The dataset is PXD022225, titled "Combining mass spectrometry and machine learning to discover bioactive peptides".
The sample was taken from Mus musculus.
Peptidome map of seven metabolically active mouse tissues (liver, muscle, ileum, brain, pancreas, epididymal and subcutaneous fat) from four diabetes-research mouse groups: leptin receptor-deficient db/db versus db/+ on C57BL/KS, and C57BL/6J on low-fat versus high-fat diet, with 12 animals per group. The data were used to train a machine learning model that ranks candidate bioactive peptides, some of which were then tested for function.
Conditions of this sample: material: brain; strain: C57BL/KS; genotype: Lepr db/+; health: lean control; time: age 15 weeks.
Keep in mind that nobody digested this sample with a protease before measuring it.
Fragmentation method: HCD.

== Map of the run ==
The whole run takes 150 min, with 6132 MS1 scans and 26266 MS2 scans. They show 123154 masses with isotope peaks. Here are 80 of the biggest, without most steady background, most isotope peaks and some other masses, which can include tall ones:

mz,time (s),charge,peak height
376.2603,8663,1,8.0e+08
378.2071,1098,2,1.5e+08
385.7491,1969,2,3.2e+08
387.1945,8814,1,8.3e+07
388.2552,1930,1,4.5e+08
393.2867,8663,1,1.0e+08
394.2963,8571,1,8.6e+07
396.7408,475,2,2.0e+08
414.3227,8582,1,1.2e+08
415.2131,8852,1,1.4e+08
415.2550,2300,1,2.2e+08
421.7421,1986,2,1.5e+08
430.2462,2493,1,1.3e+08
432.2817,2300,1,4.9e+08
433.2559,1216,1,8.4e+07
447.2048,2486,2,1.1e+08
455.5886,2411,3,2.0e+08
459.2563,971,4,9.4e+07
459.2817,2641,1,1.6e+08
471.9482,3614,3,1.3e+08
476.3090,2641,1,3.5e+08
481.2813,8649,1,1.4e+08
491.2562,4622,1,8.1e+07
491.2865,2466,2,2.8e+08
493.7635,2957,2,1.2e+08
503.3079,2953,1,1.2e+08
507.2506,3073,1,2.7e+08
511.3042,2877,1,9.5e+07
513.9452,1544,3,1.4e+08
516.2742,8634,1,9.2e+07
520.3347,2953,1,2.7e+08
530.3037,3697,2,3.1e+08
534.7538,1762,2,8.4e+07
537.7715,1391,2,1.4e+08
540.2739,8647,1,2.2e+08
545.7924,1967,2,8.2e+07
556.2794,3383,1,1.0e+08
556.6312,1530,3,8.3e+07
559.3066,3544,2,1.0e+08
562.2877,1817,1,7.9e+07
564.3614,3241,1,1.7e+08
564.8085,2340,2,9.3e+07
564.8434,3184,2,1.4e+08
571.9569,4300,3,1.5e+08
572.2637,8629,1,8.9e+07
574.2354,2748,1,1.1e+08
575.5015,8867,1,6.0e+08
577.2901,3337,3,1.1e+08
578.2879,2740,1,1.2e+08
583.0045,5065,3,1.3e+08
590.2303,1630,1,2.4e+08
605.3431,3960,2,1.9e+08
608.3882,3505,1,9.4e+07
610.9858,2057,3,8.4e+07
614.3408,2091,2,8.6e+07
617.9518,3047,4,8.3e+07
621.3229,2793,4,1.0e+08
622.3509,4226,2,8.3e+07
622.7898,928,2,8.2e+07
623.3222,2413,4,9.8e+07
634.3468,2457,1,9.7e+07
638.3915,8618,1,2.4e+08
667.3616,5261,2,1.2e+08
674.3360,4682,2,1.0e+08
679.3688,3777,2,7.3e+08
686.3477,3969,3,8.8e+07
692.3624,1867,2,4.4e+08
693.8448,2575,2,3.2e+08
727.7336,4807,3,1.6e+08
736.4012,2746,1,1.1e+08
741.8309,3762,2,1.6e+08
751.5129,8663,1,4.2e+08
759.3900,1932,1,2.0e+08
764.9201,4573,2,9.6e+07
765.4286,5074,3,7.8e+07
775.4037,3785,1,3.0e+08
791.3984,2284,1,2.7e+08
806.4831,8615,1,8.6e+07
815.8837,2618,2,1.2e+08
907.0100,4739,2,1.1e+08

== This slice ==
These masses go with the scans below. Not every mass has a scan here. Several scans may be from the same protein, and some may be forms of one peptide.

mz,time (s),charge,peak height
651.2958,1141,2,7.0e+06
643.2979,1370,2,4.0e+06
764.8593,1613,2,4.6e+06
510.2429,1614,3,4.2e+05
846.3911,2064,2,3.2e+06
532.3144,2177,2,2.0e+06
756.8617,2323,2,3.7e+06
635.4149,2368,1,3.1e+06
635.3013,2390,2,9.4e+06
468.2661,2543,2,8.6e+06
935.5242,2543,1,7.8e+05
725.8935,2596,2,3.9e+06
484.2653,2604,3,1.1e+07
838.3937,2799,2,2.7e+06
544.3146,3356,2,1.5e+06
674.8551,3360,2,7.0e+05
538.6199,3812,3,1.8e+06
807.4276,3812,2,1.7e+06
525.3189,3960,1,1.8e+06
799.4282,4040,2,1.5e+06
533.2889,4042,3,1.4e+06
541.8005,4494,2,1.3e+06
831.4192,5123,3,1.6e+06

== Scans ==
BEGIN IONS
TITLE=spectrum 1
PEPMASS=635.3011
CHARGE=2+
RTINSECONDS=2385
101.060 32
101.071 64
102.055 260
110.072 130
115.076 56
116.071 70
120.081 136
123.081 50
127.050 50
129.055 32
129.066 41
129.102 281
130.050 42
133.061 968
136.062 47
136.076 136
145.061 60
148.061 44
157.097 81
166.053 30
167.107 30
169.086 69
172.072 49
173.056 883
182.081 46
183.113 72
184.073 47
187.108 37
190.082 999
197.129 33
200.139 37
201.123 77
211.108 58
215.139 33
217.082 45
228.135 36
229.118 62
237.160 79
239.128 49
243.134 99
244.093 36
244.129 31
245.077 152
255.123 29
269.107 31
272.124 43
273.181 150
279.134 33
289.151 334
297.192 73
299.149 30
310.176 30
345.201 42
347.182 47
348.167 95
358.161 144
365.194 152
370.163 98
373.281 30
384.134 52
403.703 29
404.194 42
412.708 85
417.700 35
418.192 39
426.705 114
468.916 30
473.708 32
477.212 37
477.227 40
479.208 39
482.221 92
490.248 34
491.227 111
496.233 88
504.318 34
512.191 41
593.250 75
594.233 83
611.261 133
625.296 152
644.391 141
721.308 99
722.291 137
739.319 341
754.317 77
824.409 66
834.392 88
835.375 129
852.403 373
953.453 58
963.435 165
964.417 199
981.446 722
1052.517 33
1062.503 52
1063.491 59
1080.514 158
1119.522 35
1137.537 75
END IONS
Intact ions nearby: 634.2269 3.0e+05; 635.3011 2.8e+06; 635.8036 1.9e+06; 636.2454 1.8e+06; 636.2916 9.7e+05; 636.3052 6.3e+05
Fragment annotation: y1 +N at 133.061, y2 +G at 190.082, y3 +V at 289.151, y4 +E at 418.192, b2 +QV at 228.135, b3 +H at 365.194, b4 +M at 496.233, b5 +D at 611.261, b6 +Q at 739.319, b6^2 at 370.163, b7 +L at 852.403, b7^2 at 426.705, b8 +E at 981.446, b8^2 at 491.227, b9 +V at 1080.514, b10 +G at 1137.537, y2-18 at 172.072, y2-17 at 173.056, y3-17 at 272.124, b2-17 at 211.108, b3-18 at 347.182, b3-17 at 348.167, b4-17 at 479.208, b5-18 at 593.250, b5-17 at 594.233, b6-18 at 721.308, b6-17 at 722.291, b7-18 at 834.392, b7-17 at 835.375, b7-18^2 at 417.700, b8-18 at 963.435, b8-17 at 964.417, b8-18^2 at 482.221, b9-18 at 1062.503, b9-17 at 1063.491, b10-18 at 1119.522, a1 at 101.071, a2 at 200.139, a7 at 824.409, a8 at 953.453, a9 at 1052.517, int(VG-28) at 129.102, int(VG) at 157.097, int(EV-28) at 201.123, int(LE-28) at 215.139, int(EV) at 229.118, int(LE) at 243.134, int(DQ) at 244.093, int(HM) at 269.107, int(HMD) at 384.134, int(HMDQ) at 512.191, imm E at 102.055, imm H at 110.072
Proposed sequence: QVHMDQLEVGN
Match probability: 0.99
Alternative assignments: n/a
Protein: Cathepsin D (Ctsd, P18242)

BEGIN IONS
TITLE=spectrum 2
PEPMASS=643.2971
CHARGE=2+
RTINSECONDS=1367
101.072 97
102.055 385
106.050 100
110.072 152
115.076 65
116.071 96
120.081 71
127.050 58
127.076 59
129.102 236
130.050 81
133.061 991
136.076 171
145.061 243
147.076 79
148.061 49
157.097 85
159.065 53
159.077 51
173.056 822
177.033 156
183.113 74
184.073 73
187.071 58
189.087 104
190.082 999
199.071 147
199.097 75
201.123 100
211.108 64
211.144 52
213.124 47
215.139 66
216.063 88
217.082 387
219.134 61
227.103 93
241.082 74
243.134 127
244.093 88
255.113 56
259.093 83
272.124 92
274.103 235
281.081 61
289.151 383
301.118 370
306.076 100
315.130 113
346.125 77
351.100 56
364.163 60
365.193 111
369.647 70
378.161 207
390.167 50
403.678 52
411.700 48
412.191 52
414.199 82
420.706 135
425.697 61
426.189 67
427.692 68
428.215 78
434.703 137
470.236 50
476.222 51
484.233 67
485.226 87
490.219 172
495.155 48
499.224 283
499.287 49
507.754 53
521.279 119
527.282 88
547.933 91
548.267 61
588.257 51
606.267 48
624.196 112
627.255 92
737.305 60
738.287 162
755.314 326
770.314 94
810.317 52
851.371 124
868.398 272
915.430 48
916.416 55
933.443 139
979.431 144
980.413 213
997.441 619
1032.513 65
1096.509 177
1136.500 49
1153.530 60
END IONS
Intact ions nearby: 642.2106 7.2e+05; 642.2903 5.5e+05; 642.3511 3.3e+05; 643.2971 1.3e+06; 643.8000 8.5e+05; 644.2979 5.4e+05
Against scan 1, the neutral mass is about 15.99 Da heavier. Recurring here: scan 1's b3, y1, y2 and y3. Shifted by that mass, divided by the ion's charge: scan 1's b5 to 627.255, b6 to 755.314, b6^2 to 378.161, b7 to 868.398, b7^2 to 434.703.
Fragment annotation: y1 +N at 133.061, y2 +G at 190.082, y3 +V at 289.151, b3 +QVH at 365.193, b5 +M(ox)D at 627.255, b6 +Q at 755.314, b6^2 at 378.161, b7 +L at 868.398, b7^2 at 434.703, b8 +E at 997.441, b8^2 at 499.224, b9 +V at 1096.509, b10 +G at 1153.530, y2-17 at 173.056, y3-17 at 272.124, b2-17 at 211.108, b6-18 at 737.305, b6-17 at 738.287, b6-17^2 at 369.647, b7-17 at 851.371, b7-18^2 at 425.697, b7-17^2 at 426.189, b8-64 at 933.443, b8-18 at 979.431, b8-17 at 980.413, b8-18^2 at 490.219, b9-64 at 1032.513, b10-17 at 1136.500, a1 at 101.072, int(VG-28) at 129.102, int(VG) at 157.097, int(LE-28) at 215.139, int(LE) at 243.134, int(DQ) at 244.093, imm E at 102.055, imm H at 110.072
Proposed sequence: QVHM(ox)DQLEVGN
Match probability: 0.99
Alternative assignments: n/a
Protein: Cathepsin D (Ctsd, P18242)

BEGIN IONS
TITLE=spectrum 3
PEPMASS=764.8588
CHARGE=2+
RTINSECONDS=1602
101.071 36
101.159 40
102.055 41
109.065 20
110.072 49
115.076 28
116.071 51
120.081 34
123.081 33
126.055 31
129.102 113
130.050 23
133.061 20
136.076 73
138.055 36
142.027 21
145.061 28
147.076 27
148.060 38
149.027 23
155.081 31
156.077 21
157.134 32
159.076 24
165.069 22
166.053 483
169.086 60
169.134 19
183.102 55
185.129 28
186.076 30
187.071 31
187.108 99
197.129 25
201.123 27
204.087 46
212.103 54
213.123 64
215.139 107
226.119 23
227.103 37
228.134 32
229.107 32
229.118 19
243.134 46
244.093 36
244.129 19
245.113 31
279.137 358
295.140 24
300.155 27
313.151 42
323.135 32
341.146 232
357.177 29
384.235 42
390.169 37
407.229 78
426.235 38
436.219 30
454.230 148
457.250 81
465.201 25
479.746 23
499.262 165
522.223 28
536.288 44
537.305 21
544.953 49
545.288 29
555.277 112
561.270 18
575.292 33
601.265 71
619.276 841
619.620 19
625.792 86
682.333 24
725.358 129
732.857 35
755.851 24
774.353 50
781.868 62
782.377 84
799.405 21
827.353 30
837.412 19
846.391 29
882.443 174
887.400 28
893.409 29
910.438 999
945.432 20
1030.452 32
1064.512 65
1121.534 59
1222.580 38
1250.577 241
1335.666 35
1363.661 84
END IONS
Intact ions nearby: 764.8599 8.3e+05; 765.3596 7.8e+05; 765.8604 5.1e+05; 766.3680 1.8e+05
Fragment annotation: y1 +M(ox) at 166.053, y2 +L at 279.137, y4 +GE at 465.201, y5 +G at 522.223, y6 +P at 619.276, y10 at 1030.452, b2 +LN at 228.134, b3 +R at 384.235, b4 +D at 499.262, b6 +PE at 725.358, b7 +G at 782.377, b8 +Q at 910.438, b10 +PG at 1064.512, b11 +G at 1121.534, b11^2 at 561.270, b12 +E at 1250.577, b12^2 at 625.792, b13 +L at 1363.661, b13^2 at 682.333, y2-64 at 215.139, y3-18 at 390.169, y6-64 at 555.277, y6-18 at 601.265, b8-17 at 893.409, a8 at 882.443, a12 at 1222.580, a13 at 1335.666, p-64^2 at 732.857, p-18^2 at 755.851, int(PG) at 155.081, int(EG-28) at 159.076, int(EG) at 187.071, int(PGG) at 212.103, int(QP) at 226.119, int(PE) at 227.103, int(EL) at 243.134, int(GGE) at 244.093, int(GEL) at 300.155, int(PGGE) at 341.146, int(GGEL) at 357.177, int(PGGEL) at 454.230, imm Q at 101.071, imm E at 102.055
Proposed sequence: LNRDPEGQPGGELM(ox)
Match probability: 0.99
Alternative assignments: n/a
Protein: Cathepsin D (Ctsd, P18242)

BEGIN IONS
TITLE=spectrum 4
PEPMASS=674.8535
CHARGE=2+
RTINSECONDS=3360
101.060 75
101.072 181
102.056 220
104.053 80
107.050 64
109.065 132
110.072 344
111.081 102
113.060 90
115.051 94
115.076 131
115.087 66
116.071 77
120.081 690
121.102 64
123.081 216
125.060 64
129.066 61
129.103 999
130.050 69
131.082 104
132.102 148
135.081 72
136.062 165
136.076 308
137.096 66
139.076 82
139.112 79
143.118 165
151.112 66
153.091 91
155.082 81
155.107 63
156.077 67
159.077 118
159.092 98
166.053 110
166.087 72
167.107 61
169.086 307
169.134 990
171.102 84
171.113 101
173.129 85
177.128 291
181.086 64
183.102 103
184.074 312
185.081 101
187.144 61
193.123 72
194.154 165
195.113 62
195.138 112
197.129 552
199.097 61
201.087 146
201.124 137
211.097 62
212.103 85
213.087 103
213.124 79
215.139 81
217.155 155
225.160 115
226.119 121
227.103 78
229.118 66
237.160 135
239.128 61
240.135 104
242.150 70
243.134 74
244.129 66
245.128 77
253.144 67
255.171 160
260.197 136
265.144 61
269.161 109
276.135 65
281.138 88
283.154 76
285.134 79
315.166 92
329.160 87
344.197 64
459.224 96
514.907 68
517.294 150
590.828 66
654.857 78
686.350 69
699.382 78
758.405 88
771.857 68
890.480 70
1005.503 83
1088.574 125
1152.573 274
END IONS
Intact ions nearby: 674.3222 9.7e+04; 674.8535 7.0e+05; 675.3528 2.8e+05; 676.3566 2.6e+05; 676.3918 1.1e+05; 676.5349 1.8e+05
Fragment annotation: y1 +L at 132.102, y2 +K at 260.197, y7 at 890.480, y8 +D at 1005.503, y9 +F at 1152.573, b2 +PV at 197.129, b3 +F at 344.197, b4 +D at 459.224, b6 +NL at 686.350, y9-64 at 1088.574, a2 at 169.134, imm Q at 101.072, imm M at 104.053, imm F at 120.081
Proposed sequence: PVFDNLM(ox)QQKL
Match probability: 0.99
Alternative assignments: n/a
Protein: Cathepsin D (Ctsd, P18242)

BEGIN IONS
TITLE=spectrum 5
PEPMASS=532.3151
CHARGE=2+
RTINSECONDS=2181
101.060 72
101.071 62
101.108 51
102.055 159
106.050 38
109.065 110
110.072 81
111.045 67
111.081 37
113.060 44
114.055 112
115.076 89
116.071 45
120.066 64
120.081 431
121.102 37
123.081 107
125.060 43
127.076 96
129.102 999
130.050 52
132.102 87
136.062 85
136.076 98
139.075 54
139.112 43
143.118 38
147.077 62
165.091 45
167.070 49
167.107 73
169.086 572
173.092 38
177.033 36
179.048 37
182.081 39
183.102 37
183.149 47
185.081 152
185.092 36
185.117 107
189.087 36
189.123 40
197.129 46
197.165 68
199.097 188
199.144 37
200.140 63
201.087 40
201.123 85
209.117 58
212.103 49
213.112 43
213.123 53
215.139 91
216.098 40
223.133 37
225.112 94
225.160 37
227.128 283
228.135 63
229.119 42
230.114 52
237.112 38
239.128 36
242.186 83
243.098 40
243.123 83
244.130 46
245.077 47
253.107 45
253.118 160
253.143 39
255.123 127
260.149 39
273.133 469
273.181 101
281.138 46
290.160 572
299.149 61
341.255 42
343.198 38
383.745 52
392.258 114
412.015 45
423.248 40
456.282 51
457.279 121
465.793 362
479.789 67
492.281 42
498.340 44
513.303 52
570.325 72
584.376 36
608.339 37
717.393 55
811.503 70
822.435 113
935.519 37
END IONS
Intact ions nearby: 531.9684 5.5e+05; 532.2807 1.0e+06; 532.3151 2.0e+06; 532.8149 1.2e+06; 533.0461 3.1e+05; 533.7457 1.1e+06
Fragment annotation: y1 +S at 106.050, y2 +F at 253.118, y5 +KNI at 608.339, y7 +VD at 822.435, y8 +L at 935.519, b2 +KL at 242.186, b3 +V at 341.255, b4 +D at 456.282, b5 +K at 584.376, b7 +NI at 811.503, b8^2 +F at 479.789, b2-17 at 225.160, a1 at 101.108, imm F at 120.081
Proposed sequence: KLVDKNIFS
Match probability: 0.90
Alternative assignments: n/a
Protein: Cathepsin D (Ctsd, P18242)

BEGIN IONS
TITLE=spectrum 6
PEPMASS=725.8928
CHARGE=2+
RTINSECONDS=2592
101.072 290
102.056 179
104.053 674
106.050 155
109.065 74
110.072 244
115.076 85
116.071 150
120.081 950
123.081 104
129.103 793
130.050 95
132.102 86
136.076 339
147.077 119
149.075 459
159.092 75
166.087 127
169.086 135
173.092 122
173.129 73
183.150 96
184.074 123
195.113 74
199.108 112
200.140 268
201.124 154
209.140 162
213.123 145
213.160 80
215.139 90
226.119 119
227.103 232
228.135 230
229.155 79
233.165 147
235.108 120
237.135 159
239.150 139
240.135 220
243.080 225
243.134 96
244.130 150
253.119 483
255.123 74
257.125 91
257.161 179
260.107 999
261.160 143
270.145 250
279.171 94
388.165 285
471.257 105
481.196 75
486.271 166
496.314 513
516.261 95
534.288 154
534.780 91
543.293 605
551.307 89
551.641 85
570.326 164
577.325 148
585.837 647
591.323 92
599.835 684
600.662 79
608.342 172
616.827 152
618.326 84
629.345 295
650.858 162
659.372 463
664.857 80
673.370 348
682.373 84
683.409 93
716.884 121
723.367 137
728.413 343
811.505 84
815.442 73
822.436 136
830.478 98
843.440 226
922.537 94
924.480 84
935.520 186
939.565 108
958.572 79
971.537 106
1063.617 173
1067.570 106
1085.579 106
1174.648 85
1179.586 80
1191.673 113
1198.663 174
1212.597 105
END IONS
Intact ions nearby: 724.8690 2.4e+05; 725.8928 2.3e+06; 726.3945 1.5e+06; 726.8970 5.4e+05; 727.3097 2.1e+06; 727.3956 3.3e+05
Against scan 5, the neutral mass is about 387.16 Da heavier. The peaks in common include that scan's y1, y2, y5, y7 and y8. Shifted by that mass: that scan's b2 to 629.345 (b5 here), b3 to 728.413 (b6 here), b4 to 843.440 (b7 here), b5 to 971.537 (b8 here), b7 to 1198.663 (b10 here).
Fragment annotation: y1 +S at 106.050, y2 +F at 253.119, y5 +KNI at 608.342, y6 +D at 723.367, y7 +V at 822.436, y8 +L at 935.520, y9 +K at 1063.617, y10 +Q at 1191.673, b2 +MQ at 260.107, b3 +Q at 388.165, b4 +K at 516.261, b5 +L at 629.345, b6 +V at 728.413, b7 +D at 843.440, b8 +K at 971.537, b8^2 at 486.271, b9 +N at 1085.579, b9^2 at 543.293, b10 +I at 1198.663, b10^2 at 599.835, b11^2 +F at 673.370, y2-18 at 235.108, y10-17 at 1174.648, b2-17 at 243.080, b9-18 at 1067.570, b9-18^2 at 534.288, b9-17^2 at 534.780, b11-17^2 at 664.857, a7 at 815.442, p-18^2 at 716.884, int(NI-28) at 200.140, int(LV) at 213.160, int(NI) at 228.135, int(IF-28) at 233.165, int(DK) at 244.130, int(QQ) at 257.125, int(QK) at 257.161, int(IF) at 261.160, int(DKNI) at 471.257, imm Q at 101.072, imm M at 104.053, imm F at 120.081
Proposed sequence: MQQKLVDKNIFS
Match probability: 0.99
Alternative assignments: n/a
Protein: Cathepsin D (Ctsd, P18242)

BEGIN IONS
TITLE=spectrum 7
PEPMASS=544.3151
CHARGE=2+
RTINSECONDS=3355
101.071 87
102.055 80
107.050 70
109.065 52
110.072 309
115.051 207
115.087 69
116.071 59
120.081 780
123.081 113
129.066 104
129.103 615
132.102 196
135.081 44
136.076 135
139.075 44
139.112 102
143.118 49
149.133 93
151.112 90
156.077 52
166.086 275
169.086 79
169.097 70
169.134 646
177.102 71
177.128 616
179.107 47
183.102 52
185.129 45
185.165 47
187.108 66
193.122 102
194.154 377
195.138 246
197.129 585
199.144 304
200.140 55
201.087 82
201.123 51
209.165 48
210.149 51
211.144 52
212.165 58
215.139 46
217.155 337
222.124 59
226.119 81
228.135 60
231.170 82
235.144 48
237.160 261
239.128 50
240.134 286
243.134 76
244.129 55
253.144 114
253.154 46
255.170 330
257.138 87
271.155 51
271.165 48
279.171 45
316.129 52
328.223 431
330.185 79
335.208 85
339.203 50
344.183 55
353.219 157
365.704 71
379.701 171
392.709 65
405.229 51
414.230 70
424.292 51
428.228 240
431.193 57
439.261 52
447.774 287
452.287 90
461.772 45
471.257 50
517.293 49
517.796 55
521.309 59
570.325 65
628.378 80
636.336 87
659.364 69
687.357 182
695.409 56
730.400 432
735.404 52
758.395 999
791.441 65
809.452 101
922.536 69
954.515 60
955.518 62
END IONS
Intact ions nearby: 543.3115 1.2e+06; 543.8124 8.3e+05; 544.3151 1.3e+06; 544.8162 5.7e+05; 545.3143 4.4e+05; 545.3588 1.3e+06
Fragment annotation: y1 +F at 166.086, y2 +I at 279.171, y4 +KN at 521.309, y5 +D at 636.336, y6 +V at 735.404, b2 +(pyro)-QK at 240.134, b3 +L at 353.219, b4 +V at 452.287, b6 +DK at 695.409, b7 +N at 809.452, b7^2 at 405.229, b8 +I at 922.536, b8^2 at 461.772, b2-18 at 222.124, b3-18 at 335.208, b6-18^2 at 339.203, b7-18 at 791.441, a4 at 424.292, imm Q at 101.071, imm F at 120.081
Proposed sequence: (pyro)-QKLVDKNIF
Match probability: 0.99
Alternative assignments: n/a
Protein: Cathepsin D (Ctsd, P18242)

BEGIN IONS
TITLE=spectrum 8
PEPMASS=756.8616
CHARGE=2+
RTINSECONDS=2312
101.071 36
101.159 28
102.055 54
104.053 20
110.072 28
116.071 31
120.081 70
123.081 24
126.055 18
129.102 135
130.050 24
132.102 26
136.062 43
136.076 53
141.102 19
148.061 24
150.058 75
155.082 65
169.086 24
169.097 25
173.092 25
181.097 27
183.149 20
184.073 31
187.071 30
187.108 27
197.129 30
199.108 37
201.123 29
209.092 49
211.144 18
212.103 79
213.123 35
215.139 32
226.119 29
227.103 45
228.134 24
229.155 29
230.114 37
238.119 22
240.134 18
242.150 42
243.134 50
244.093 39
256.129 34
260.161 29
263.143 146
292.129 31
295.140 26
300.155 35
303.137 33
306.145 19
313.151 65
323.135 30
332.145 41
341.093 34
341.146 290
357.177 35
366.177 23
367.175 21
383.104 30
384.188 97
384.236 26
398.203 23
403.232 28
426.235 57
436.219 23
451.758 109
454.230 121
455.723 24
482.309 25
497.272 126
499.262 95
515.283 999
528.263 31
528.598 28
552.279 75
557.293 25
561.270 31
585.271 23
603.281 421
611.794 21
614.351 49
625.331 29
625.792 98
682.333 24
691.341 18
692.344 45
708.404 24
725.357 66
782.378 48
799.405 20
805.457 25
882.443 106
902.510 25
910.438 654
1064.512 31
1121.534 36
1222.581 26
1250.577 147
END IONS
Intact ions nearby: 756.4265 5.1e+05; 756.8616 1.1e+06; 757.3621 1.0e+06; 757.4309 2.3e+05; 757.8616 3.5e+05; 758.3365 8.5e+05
Against scan 3, this peptide measures about 15.99 Da lighter. Recurring here: that scan's b7, b8, b10, b11, b11^2, b12, b12^2 and b13^2. Shifted by that mass: scan 3's y1 to 150.058, y2 to 263.143, y6 to 603.281.
Fragment annotation: y1 +M at 150.058, y2 +L at 263.143, y6 at 603.281, b2 +LN at 228.134, b3 +R at 384.236, b4 +D at 499.262, b6 +PE at 725.357, b7 +G at 782.378, b8 +Q at 910.438, b8^2 at 455.723, b10 +PG at 1064.512, b11 +G at 1121.534, b11^2 at 561.270, b12 +E at 1250.577, b12^2 at 625.792, b13^2 +L at 682.333, y6-18 at 585.271, a8 at 882.443, a12 at 1222.581, int(PGG) at 212.103, int(GGE) at 244.093, int(GEL) at 300.155, int(PGGE) at 341.146, int(GGEL) at 357.177, int(PGGEL) at 454.230, imm Q at 101.071, imm E at 102.055, imm M at 104.053
Proposed sequence: LNRDPEGQPGGELM
Match probability: 0.99
Alternative assignments: n/a
Protein: Cathepsin D (Ctsd, P18242)

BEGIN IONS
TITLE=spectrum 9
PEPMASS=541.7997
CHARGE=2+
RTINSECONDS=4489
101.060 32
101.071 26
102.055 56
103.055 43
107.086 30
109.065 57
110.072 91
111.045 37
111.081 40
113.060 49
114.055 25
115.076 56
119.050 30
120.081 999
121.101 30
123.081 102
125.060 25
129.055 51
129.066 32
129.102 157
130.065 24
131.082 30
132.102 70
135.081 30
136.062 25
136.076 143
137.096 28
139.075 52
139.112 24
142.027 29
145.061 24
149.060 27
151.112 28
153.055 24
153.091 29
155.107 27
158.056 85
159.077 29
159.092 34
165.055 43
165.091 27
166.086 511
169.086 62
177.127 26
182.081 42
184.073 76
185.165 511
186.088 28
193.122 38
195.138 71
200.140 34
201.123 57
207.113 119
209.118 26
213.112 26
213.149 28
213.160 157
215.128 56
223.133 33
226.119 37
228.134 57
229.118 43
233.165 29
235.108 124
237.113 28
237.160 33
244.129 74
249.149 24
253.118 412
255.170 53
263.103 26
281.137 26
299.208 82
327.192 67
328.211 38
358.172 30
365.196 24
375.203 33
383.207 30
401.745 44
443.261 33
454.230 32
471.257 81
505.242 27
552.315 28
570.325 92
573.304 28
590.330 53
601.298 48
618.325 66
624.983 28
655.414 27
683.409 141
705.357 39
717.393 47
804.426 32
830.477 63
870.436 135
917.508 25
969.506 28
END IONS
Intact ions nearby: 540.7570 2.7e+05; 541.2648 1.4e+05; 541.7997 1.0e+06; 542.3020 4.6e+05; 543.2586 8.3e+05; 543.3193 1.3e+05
Fragment annotation: y1 +F at 166.086, y2 +S at 253.118, y7 at 870.436, y8 +V at 969.506, b2 +LV at 213.160, b5 +DKN at 570.325, b6 +I at 683.409, b7 +F at 830.477, b8 +S at 917.508, y2-18 at 235.108, b5-18 at 552.315, a2 at 185.165, a6 at 655.414, int(NI-28) at 200.140, int(NI) at 228.134, int(DK) at 244.129, int(DKN) at 358.172, int(NIF) at 375.203, int(DKNI) at 471.257, imm F at 120.081
Proposed sequence: LVDKNIFSF
Match probability: 0.99
Alternative assignments: n/a
Protein: Cathepsin D (Ctsd, P18242)

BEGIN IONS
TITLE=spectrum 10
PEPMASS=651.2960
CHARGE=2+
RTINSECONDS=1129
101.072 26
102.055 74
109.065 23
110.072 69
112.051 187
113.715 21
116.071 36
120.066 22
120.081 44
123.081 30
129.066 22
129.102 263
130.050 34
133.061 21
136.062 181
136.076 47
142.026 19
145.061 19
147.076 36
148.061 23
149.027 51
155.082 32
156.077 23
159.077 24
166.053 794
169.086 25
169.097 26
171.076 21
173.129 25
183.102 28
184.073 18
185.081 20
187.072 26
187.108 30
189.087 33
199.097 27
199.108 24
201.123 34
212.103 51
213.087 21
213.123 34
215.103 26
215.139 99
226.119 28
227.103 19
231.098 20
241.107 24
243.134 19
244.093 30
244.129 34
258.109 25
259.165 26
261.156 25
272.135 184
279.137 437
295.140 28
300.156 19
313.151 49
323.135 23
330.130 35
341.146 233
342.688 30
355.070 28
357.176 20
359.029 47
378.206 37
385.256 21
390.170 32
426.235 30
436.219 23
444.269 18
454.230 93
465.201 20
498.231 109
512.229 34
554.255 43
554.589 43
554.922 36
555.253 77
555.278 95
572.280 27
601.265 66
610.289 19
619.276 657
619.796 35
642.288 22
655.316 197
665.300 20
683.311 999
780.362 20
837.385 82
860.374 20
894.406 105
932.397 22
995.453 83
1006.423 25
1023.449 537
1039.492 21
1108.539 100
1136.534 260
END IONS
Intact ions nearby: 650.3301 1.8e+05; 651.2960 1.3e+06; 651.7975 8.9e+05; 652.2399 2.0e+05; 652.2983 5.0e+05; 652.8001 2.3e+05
Against scan 3, the neutral mass is about 227.13 Da lighter. Recurring here: scan 3's y1, y2, y4 and y6. Moved by the same mass: scan 3's b4 to 272.135 (b2 here), b6 to 498.231 (b4 here), b7 to 555.253 (b5 here), b8 to 683.311 (b6 here), b10 to 837.385 (b8 here).
Fragment annotation: y1 +M(ox) at 166.053, y2 +L at 279.137, y4 +GE at 465.201, y6 +PG at 619.276, b2 +RD at 272.135, b4 +PE at 498.231, b5 +G at 555.253, b6 +Q at 683.311, b7 +P at 780.362, b8 +G at 837.385, b9 +G at 894.406, b10 +E at 1023.449, b10^2 at 512.229, b11 +L at 1136.534, y2-64 at 215.139, y3-18 at 390.170, y6-64 at 555.278, y6-18 at 601.265, b6-18 at 665.300, b10-17 at 1006.423, a6 at 655.316, a10 at 995.453, a11 at 1108.539, p-18^2 at 642.288, int(PG) at 155.082, int(EG-28) at 159.077, int(EG) at 187.072, int(PE-28) at 199.108, int(PGG) at 212.103, int(DP) at 213.087, int(QP) at 226.119, int(PE) at 227.103, int(EL) at 243.134, int(GGE) at 244.093, int(GEL) at 300.156, int(PGGE) at 341.146, int(GGEL) at 357.176, int(PGGEL) at 454.230, imm Q at 101.072, imm E at 102.055
Proposed sequence: RDPEGQPGGELM(ox)
Match probability: 0.99
Alternative assignments: n/a
Protein: Cathepsin D (Ctsd, P18242)

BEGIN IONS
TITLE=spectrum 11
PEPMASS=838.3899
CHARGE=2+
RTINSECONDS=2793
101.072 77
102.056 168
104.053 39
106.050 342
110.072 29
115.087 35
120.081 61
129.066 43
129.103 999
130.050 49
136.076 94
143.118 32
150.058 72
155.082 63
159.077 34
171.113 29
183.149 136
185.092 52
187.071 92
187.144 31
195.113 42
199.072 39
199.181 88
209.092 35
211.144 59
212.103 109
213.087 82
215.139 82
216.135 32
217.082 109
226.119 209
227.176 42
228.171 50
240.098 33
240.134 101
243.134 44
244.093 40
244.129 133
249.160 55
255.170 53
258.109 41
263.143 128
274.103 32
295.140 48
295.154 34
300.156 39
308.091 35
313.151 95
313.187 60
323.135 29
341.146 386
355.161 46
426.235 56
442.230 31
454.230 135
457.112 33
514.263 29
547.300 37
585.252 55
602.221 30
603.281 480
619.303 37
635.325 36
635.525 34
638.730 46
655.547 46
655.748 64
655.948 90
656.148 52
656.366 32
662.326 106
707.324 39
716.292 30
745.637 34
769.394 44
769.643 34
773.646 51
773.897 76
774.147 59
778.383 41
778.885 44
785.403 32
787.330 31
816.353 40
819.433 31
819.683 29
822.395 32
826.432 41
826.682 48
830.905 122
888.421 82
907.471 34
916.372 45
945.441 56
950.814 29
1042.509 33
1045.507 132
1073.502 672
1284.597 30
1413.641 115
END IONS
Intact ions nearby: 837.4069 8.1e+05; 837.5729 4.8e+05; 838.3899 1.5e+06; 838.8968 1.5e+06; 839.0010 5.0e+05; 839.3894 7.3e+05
Relative to scan 8, this peptide measures about 163.06 Da heavier. The peaks in common include scan 8's y1, y2 and y6. Shifted by that mass: scan 8's b3 to 547.300 (b4 here), b4 to 662.326 (b5 here), b6 to 888.421 (b7 here), b7 to 945.441 (b8 here), b8 to 1073.502 (b9 here).
Fragment annotation: y1 +M at 150.058, y2 +L at 263.143, y6 at 603.281, b4 at 547.300, b5 +D at 662.326, b7 +PE at 888.421, b8 +G at 945.441, b9 +Q at 1073.502, b12 +PGG at 1284.597, b13 +E at 1413.641, b13^2 at 707.324, a2 at 249.160, a9 at 1045.507, int(PGG) at 212.103, int(GGE) at 244.093, int(GEL) at 300.156, int(PGGE) at 341.146, int(PGGEL) at 454.230, imm Q at 101.072, imm E at 102.056, imm M at 104.053, imm Y at 136.076
Proposed sequence: YLNRDPEGQPGGELM
Match probability: 0.90
Alternative assignments: n/a
Protein: Cathepsin D (Ctsd, P18242)

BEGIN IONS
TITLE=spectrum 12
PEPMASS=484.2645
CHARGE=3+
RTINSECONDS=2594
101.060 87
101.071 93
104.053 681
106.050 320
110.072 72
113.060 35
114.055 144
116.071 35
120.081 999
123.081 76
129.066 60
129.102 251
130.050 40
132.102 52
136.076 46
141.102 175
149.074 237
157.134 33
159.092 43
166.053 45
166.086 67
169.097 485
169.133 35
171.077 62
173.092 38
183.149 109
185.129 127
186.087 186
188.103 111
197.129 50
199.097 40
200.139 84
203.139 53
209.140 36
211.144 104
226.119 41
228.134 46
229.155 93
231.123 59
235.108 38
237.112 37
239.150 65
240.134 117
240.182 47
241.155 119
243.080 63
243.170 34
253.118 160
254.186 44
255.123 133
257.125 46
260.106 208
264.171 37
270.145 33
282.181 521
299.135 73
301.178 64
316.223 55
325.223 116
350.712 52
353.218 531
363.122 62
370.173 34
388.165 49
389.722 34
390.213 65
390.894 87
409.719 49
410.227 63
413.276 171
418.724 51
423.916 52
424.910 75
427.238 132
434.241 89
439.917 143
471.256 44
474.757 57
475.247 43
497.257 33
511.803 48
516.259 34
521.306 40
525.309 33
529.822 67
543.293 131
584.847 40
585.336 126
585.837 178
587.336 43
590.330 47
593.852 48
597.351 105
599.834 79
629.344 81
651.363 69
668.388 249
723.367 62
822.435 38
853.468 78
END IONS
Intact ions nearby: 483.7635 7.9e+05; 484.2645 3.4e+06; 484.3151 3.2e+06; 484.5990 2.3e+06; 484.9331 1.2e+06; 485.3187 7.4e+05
Same neutral mass as scan 6, at another charge and at about the same time. Shared peaks include scan 6's b4, b5, b9^2, b10^2, y1, y2, y6 and y7.
Fragment annotation: y1 +S at 106.050, y2 +F at 253.118, y6 at 723.367, y7 +V at 822.435, b2 +MQ at 260.106, b3 +Q at 388.165, b4 +K at 516.259, b5 +L at 629.344, b9^2 at 543.293, b10^2 +I at 599.834, y2-18 at 235.108, y5-18 at 590.330, y10-18^2 at 587.336, y11-18^2 at 651.363, b2-17 at 243.080, int(DKNI) at 471.256, imm Q at 101.071, imm M at 104.053, imm F at 120.081
Proposed sequence: MQQKLVDKNIFS
Match probability: 0.99
Alternative assignments: n/a
Protein: Cathepsin D (Ctsd, P18242)

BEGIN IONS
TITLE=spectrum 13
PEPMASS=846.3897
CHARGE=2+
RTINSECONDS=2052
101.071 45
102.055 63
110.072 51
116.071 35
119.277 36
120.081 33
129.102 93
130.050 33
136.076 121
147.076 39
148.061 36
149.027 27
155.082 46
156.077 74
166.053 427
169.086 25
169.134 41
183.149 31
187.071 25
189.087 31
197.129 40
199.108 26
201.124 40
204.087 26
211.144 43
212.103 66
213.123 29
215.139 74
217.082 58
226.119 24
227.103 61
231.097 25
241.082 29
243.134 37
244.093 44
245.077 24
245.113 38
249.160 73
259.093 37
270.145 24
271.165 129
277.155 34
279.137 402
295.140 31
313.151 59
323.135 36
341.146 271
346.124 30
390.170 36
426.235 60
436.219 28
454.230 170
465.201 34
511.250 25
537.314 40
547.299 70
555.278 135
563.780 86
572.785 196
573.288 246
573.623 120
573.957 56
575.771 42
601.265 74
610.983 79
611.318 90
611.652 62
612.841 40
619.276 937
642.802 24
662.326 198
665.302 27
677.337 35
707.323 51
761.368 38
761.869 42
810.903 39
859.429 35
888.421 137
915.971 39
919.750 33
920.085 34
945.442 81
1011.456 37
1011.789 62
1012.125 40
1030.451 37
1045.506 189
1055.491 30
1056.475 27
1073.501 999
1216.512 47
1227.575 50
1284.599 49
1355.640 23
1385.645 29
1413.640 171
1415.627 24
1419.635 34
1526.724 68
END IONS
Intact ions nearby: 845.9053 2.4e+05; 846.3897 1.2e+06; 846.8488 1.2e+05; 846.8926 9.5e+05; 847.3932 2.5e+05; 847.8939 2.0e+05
Against scan 11, the neutral mass is about 16.00 Da heavier. Shared peaks include scan 11's b4, b5, b7, b8, b9, b12, b13 and b13^2. Shifted by that mass: that scan's y1 to 166.053, y2 to 279.137, y6 to 619.276.
Fragment annotation: y1 +M(ox) at 166.053, y2 +L at 279.137, y4 +GE at 465.201, y6 +PG at 619.276, y10 at 1030.451, y13 +NRD at 1415.627, b2 +YL at 277.155, b4 +NR at 547.299, b5 +D at 662.326, b7 +PE at 888.421, b8 +G at 945.442, b9 +Q at 1073.501, b11 +PG at 1227.575, b12 +G at 1284.599, b12^2 at 642.802, b13 +E at 1413.640, b13^2 at 707.323, b14 +L at 1526.724, y2-64 at 215.139, y3-18 at 390.170, y6-64 at 555.278, y6-18 at 601.265, b9-18 at 1055.491, b9-17 at 1056.475, a2 at 249.160, a9 at 1045.506, a13 at 1385.645, int(PG) at 155.082, int(EG) at 187.071, int(PE-28) at 199.108, int(PGG) at 212.103, int(QP) at 226.119, int(PE) at 227.103, int(EL) at 243.134, int(GGE) at 244.093, int(PGGE) at 341.146, int(PGGEL) at 454.230, imm Q at 101.071, imm E at 102.055, imm Y at 136.076
Proposed sequence: YLNRDPEGQPGGELM(ox)
Match probability: 0.99
Alternative assignments: n/a
Protein: Cathepsin D (Ctsd, P18242)

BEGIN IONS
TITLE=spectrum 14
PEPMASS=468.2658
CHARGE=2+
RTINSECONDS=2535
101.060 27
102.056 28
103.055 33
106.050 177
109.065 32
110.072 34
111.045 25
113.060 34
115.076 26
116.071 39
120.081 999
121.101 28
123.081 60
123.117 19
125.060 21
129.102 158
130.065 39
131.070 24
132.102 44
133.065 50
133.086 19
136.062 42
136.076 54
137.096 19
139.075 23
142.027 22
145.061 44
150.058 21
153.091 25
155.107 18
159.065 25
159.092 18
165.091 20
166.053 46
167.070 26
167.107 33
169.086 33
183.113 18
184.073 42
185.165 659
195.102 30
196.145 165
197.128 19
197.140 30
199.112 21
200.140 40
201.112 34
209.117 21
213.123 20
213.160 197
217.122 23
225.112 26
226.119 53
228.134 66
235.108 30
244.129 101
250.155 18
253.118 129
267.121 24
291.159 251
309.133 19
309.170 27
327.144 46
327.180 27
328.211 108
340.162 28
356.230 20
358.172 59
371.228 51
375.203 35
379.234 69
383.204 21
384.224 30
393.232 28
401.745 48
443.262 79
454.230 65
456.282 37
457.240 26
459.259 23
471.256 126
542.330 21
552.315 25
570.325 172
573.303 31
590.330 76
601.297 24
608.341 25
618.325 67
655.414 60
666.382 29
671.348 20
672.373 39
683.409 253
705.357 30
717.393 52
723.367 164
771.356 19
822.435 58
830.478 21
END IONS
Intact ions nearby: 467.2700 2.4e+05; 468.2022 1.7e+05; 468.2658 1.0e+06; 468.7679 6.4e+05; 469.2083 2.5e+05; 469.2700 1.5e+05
Relative to scan 5, this peptide measures about 128.10 Da lighter. The peaks in common include scan 5's y1, y2, y5 and y7. Moved by the same mass: that scan's b3 to 213.160 (b2 here), b5 to 456.282 (b4 here), b7 to 683.409 (b6 here).
Fragment annotation: y1 +S at 106.050, y2 +F at 253.118, y5 +KNI at 608.341, y6 +D at 723.367, y7 +V at 822.435, b2 +LV at 213.160, b4 +DK at 456.282, b5 +N at 570.325, b6 +I at 683.409, b7 +F at 830.478, y2-18 at 235.108, y5-18 at 590.330, y6-18 at 705.357, b5-18 at 552.315, b6-17 at 666.382, a2 at 185.165, a5 at 542.330, a6 at 655.414, p-18^2 at 459.259, int(NI-28) at 200.140, int(NI) at 228.134, int(DK) at 244.129, int(KNI) at 356.230, int(DKN) at 358.172, int(NIF) at 375.203, int(VDKN) at 457.240, int(DKNI) at 471.256, imm F at 120.081
Proposed sequence: LVDKNIFS
Match probability: 0.99
Alternative assignments: n/a
Protein: Cathepsin D (Ctsd, P18242)

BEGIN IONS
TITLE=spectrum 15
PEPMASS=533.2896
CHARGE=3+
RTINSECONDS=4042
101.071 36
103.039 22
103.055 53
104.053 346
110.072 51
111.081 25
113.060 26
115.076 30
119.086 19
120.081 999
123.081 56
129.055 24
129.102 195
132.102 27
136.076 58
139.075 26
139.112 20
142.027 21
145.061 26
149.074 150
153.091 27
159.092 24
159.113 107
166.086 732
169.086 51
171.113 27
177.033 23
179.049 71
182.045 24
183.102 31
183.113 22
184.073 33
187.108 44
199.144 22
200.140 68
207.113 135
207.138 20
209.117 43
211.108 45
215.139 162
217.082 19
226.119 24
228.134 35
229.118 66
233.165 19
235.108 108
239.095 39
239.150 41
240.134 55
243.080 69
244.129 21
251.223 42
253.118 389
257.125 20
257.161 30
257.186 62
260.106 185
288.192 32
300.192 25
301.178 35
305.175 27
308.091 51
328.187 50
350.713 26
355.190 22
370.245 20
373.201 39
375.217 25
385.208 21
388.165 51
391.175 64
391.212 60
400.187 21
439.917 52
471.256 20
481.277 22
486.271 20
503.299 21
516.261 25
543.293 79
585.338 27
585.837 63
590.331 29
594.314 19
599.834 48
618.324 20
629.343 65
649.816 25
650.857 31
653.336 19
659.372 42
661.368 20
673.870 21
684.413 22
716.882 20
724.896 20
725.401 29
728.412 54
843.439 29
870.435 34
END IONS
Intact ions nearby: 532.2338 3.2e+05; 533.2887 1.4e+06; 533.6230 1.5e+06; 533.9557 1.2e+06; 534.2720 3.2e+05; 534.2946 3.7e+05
Relative to scan 12, this peptide measures about 147.08 Da heavier. Shared peaks include scan 12's b2, b3, b4, b5, b9^2 and b10^2. Shifted by that mass: that scan's y1 to 253.118 (y2 here), y2 to 400.187 (y3 here), y6 to 870.435 (y7 here).
Fragment annotation: y1 +F at 166.086, y2 +S at 253.118, y3 +F at 400.187, y7 at 870.435, b2 +MQ at 260.106, b3 +Q at 388.165, b4 +K at 516.261, b5 +L at 629.343, b6 +V at 728.412, b7 +D at 843.439, b8^2 +K at 486.271, b9^2 +N at 543.293, b10^2 +I at 599.834, b12^2 +FS at 716.882, y2-18 at 235.108, y12-18^2 at 724.896, b2-17 at 243.080, int(NI-28) at 200.140, int(NI) at 228.134, int(DK) at 244.129, int(QQ) at 257.125, int(QK) at 257.161, int(LVD) at 328.187, int(QKL) at 370.245, int(DKNI) at 471.256, int(KNIF) at 503.299, imm Q at 101.071, imm M at 104.053, imm F at 120.081, y12-18^2 iso1 at 725.401
Proposed sequence: MQQKLVDKNIFSF
Match probability: 0.99
Alternative assignments: n/a
Protein: Cathepsin D (Ctsd, P18242)

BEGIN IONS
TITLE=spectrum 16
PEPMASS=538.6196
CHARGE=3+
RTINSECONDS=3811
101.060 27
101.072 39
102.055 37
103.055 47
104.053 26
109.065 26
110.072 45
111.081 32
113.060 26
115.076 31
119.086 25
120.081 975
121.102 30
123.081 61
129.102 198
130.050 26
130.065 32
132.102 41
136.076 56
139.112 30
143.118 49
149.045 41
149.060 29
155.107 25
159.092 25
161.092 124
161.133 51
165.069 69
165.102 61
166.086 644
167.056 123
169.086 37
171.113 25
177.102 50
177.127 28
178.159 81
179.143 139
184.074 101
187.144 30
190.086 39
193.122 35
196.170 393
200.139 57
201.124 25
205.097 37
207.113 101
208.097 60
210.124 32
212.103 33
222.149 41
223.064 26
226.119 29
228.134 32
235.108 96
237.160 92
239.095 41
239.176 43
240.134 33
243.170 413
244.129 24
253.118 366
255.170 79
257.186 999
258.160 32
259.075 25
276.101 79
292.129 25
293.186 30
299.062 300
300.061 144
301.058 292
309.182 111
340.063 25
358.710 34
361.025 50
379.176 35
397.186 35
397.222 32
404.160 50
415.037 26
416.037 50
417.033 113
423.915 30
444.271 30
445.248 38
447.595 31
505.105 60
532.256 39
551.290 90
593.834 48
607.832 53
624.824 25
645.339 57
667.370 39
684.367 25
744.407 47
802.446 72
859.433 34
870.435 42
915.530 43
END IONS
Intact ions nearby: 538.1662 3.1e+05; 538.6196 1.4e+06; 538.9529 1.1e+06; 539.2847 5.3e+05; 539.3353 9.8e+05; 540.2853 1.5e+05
Relative to scan 15, the neutral mass is about 15.99 Da heavier. The peaks in common include that scan's y1, y2 and y7. Moved by the same mass: that scan's b2 to 276.101, b3 to 404.160, b4 to 532.256, b5 to 645.339, b6 to 744.407.
Fragment annotation: y1 +F at 166.086, y2 +S at 253.118, y7 at 870.435, b2 +M(ox)Q at 276.101, b3 +Q at 404.160, b4 +K at 532.256, b5 +L at 645.339, b6 +V at 744.407, b7 +D at 859.433, b9^2 +KN at 551.290, b10^2 +I at 607.832, y2-18 at 235.108, b2-64 at 212.103, b2-17 at 259.075, imm Q at 101.072, imm M at 104.053, imm F at 120.081
Proposed sequence: M(ox)QQKLVDKNIFSF
Match probability: 0.99
Alternative assignments: n/a
Protein: Cathepsin D (Ctsd, P18242)

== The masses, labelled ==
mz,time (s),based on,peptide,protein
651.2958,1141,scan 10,RDPEGQPGGELM(ox),Ctsd
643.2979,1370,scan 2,QVHM(ox)DQLEVGN,Ctsd
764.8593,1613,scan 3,LNRDPEGQPGGELM(ox),Ctsd
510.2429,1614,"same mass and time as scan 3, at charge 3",LNRDPEGQPGGELM(ox),Ctsd
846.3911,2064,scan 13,YLNRDPEGQPGGELM(ox),Ctsd
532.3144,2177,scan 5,KLVDKNIFS,Ctsd
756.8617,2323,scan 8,LNRDPEGQPGGELM,Ctsd
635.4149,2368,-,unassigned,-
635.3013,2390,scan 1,QVHMDQLEVGN,Ctsd
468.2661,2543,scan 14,LVDKNIFS,Ctsd
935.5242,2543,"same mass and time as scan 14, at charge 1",LVDKNIFS,Ctsd
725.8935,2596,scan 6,MQQKLVDKNIFS,Ctsd
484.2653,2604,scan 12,MQQKLVDKNIFS,Ctsd
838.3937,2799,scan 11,YLNRDPEGQPGGELM,Ctsd
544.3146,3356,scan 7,(pyro)-QKLVDKNIF,Ctsd
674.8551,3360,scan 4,PVFDNLM(ox)QQKL,Ctsd
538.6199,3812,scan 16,M(ox)QQKLVDKNIFSF,Ctsd
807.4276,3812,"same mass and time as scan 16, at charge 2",M(ox)QQKLVDKNIFSF,Ctsd
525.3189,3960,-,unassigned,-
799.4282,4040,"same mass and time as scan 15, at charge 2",MQQKLVDKNIFSF,Ctsd
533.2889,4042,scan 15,MQQKLVDKNIFSF,Ctsd
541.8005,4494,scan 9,LVDKNIFSF,Ctsd
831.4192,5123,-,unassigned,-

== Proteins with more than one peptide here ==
- Scans 1, 2, 3, 4, 5, 6, 7, 8, 9, 10, 11, 12, 13, 14, 15 and 16: 11 peptides of Cathepsin D (Ctsd, P18242). These scans cover residues 211-244 and 269-279 of its 410 residues.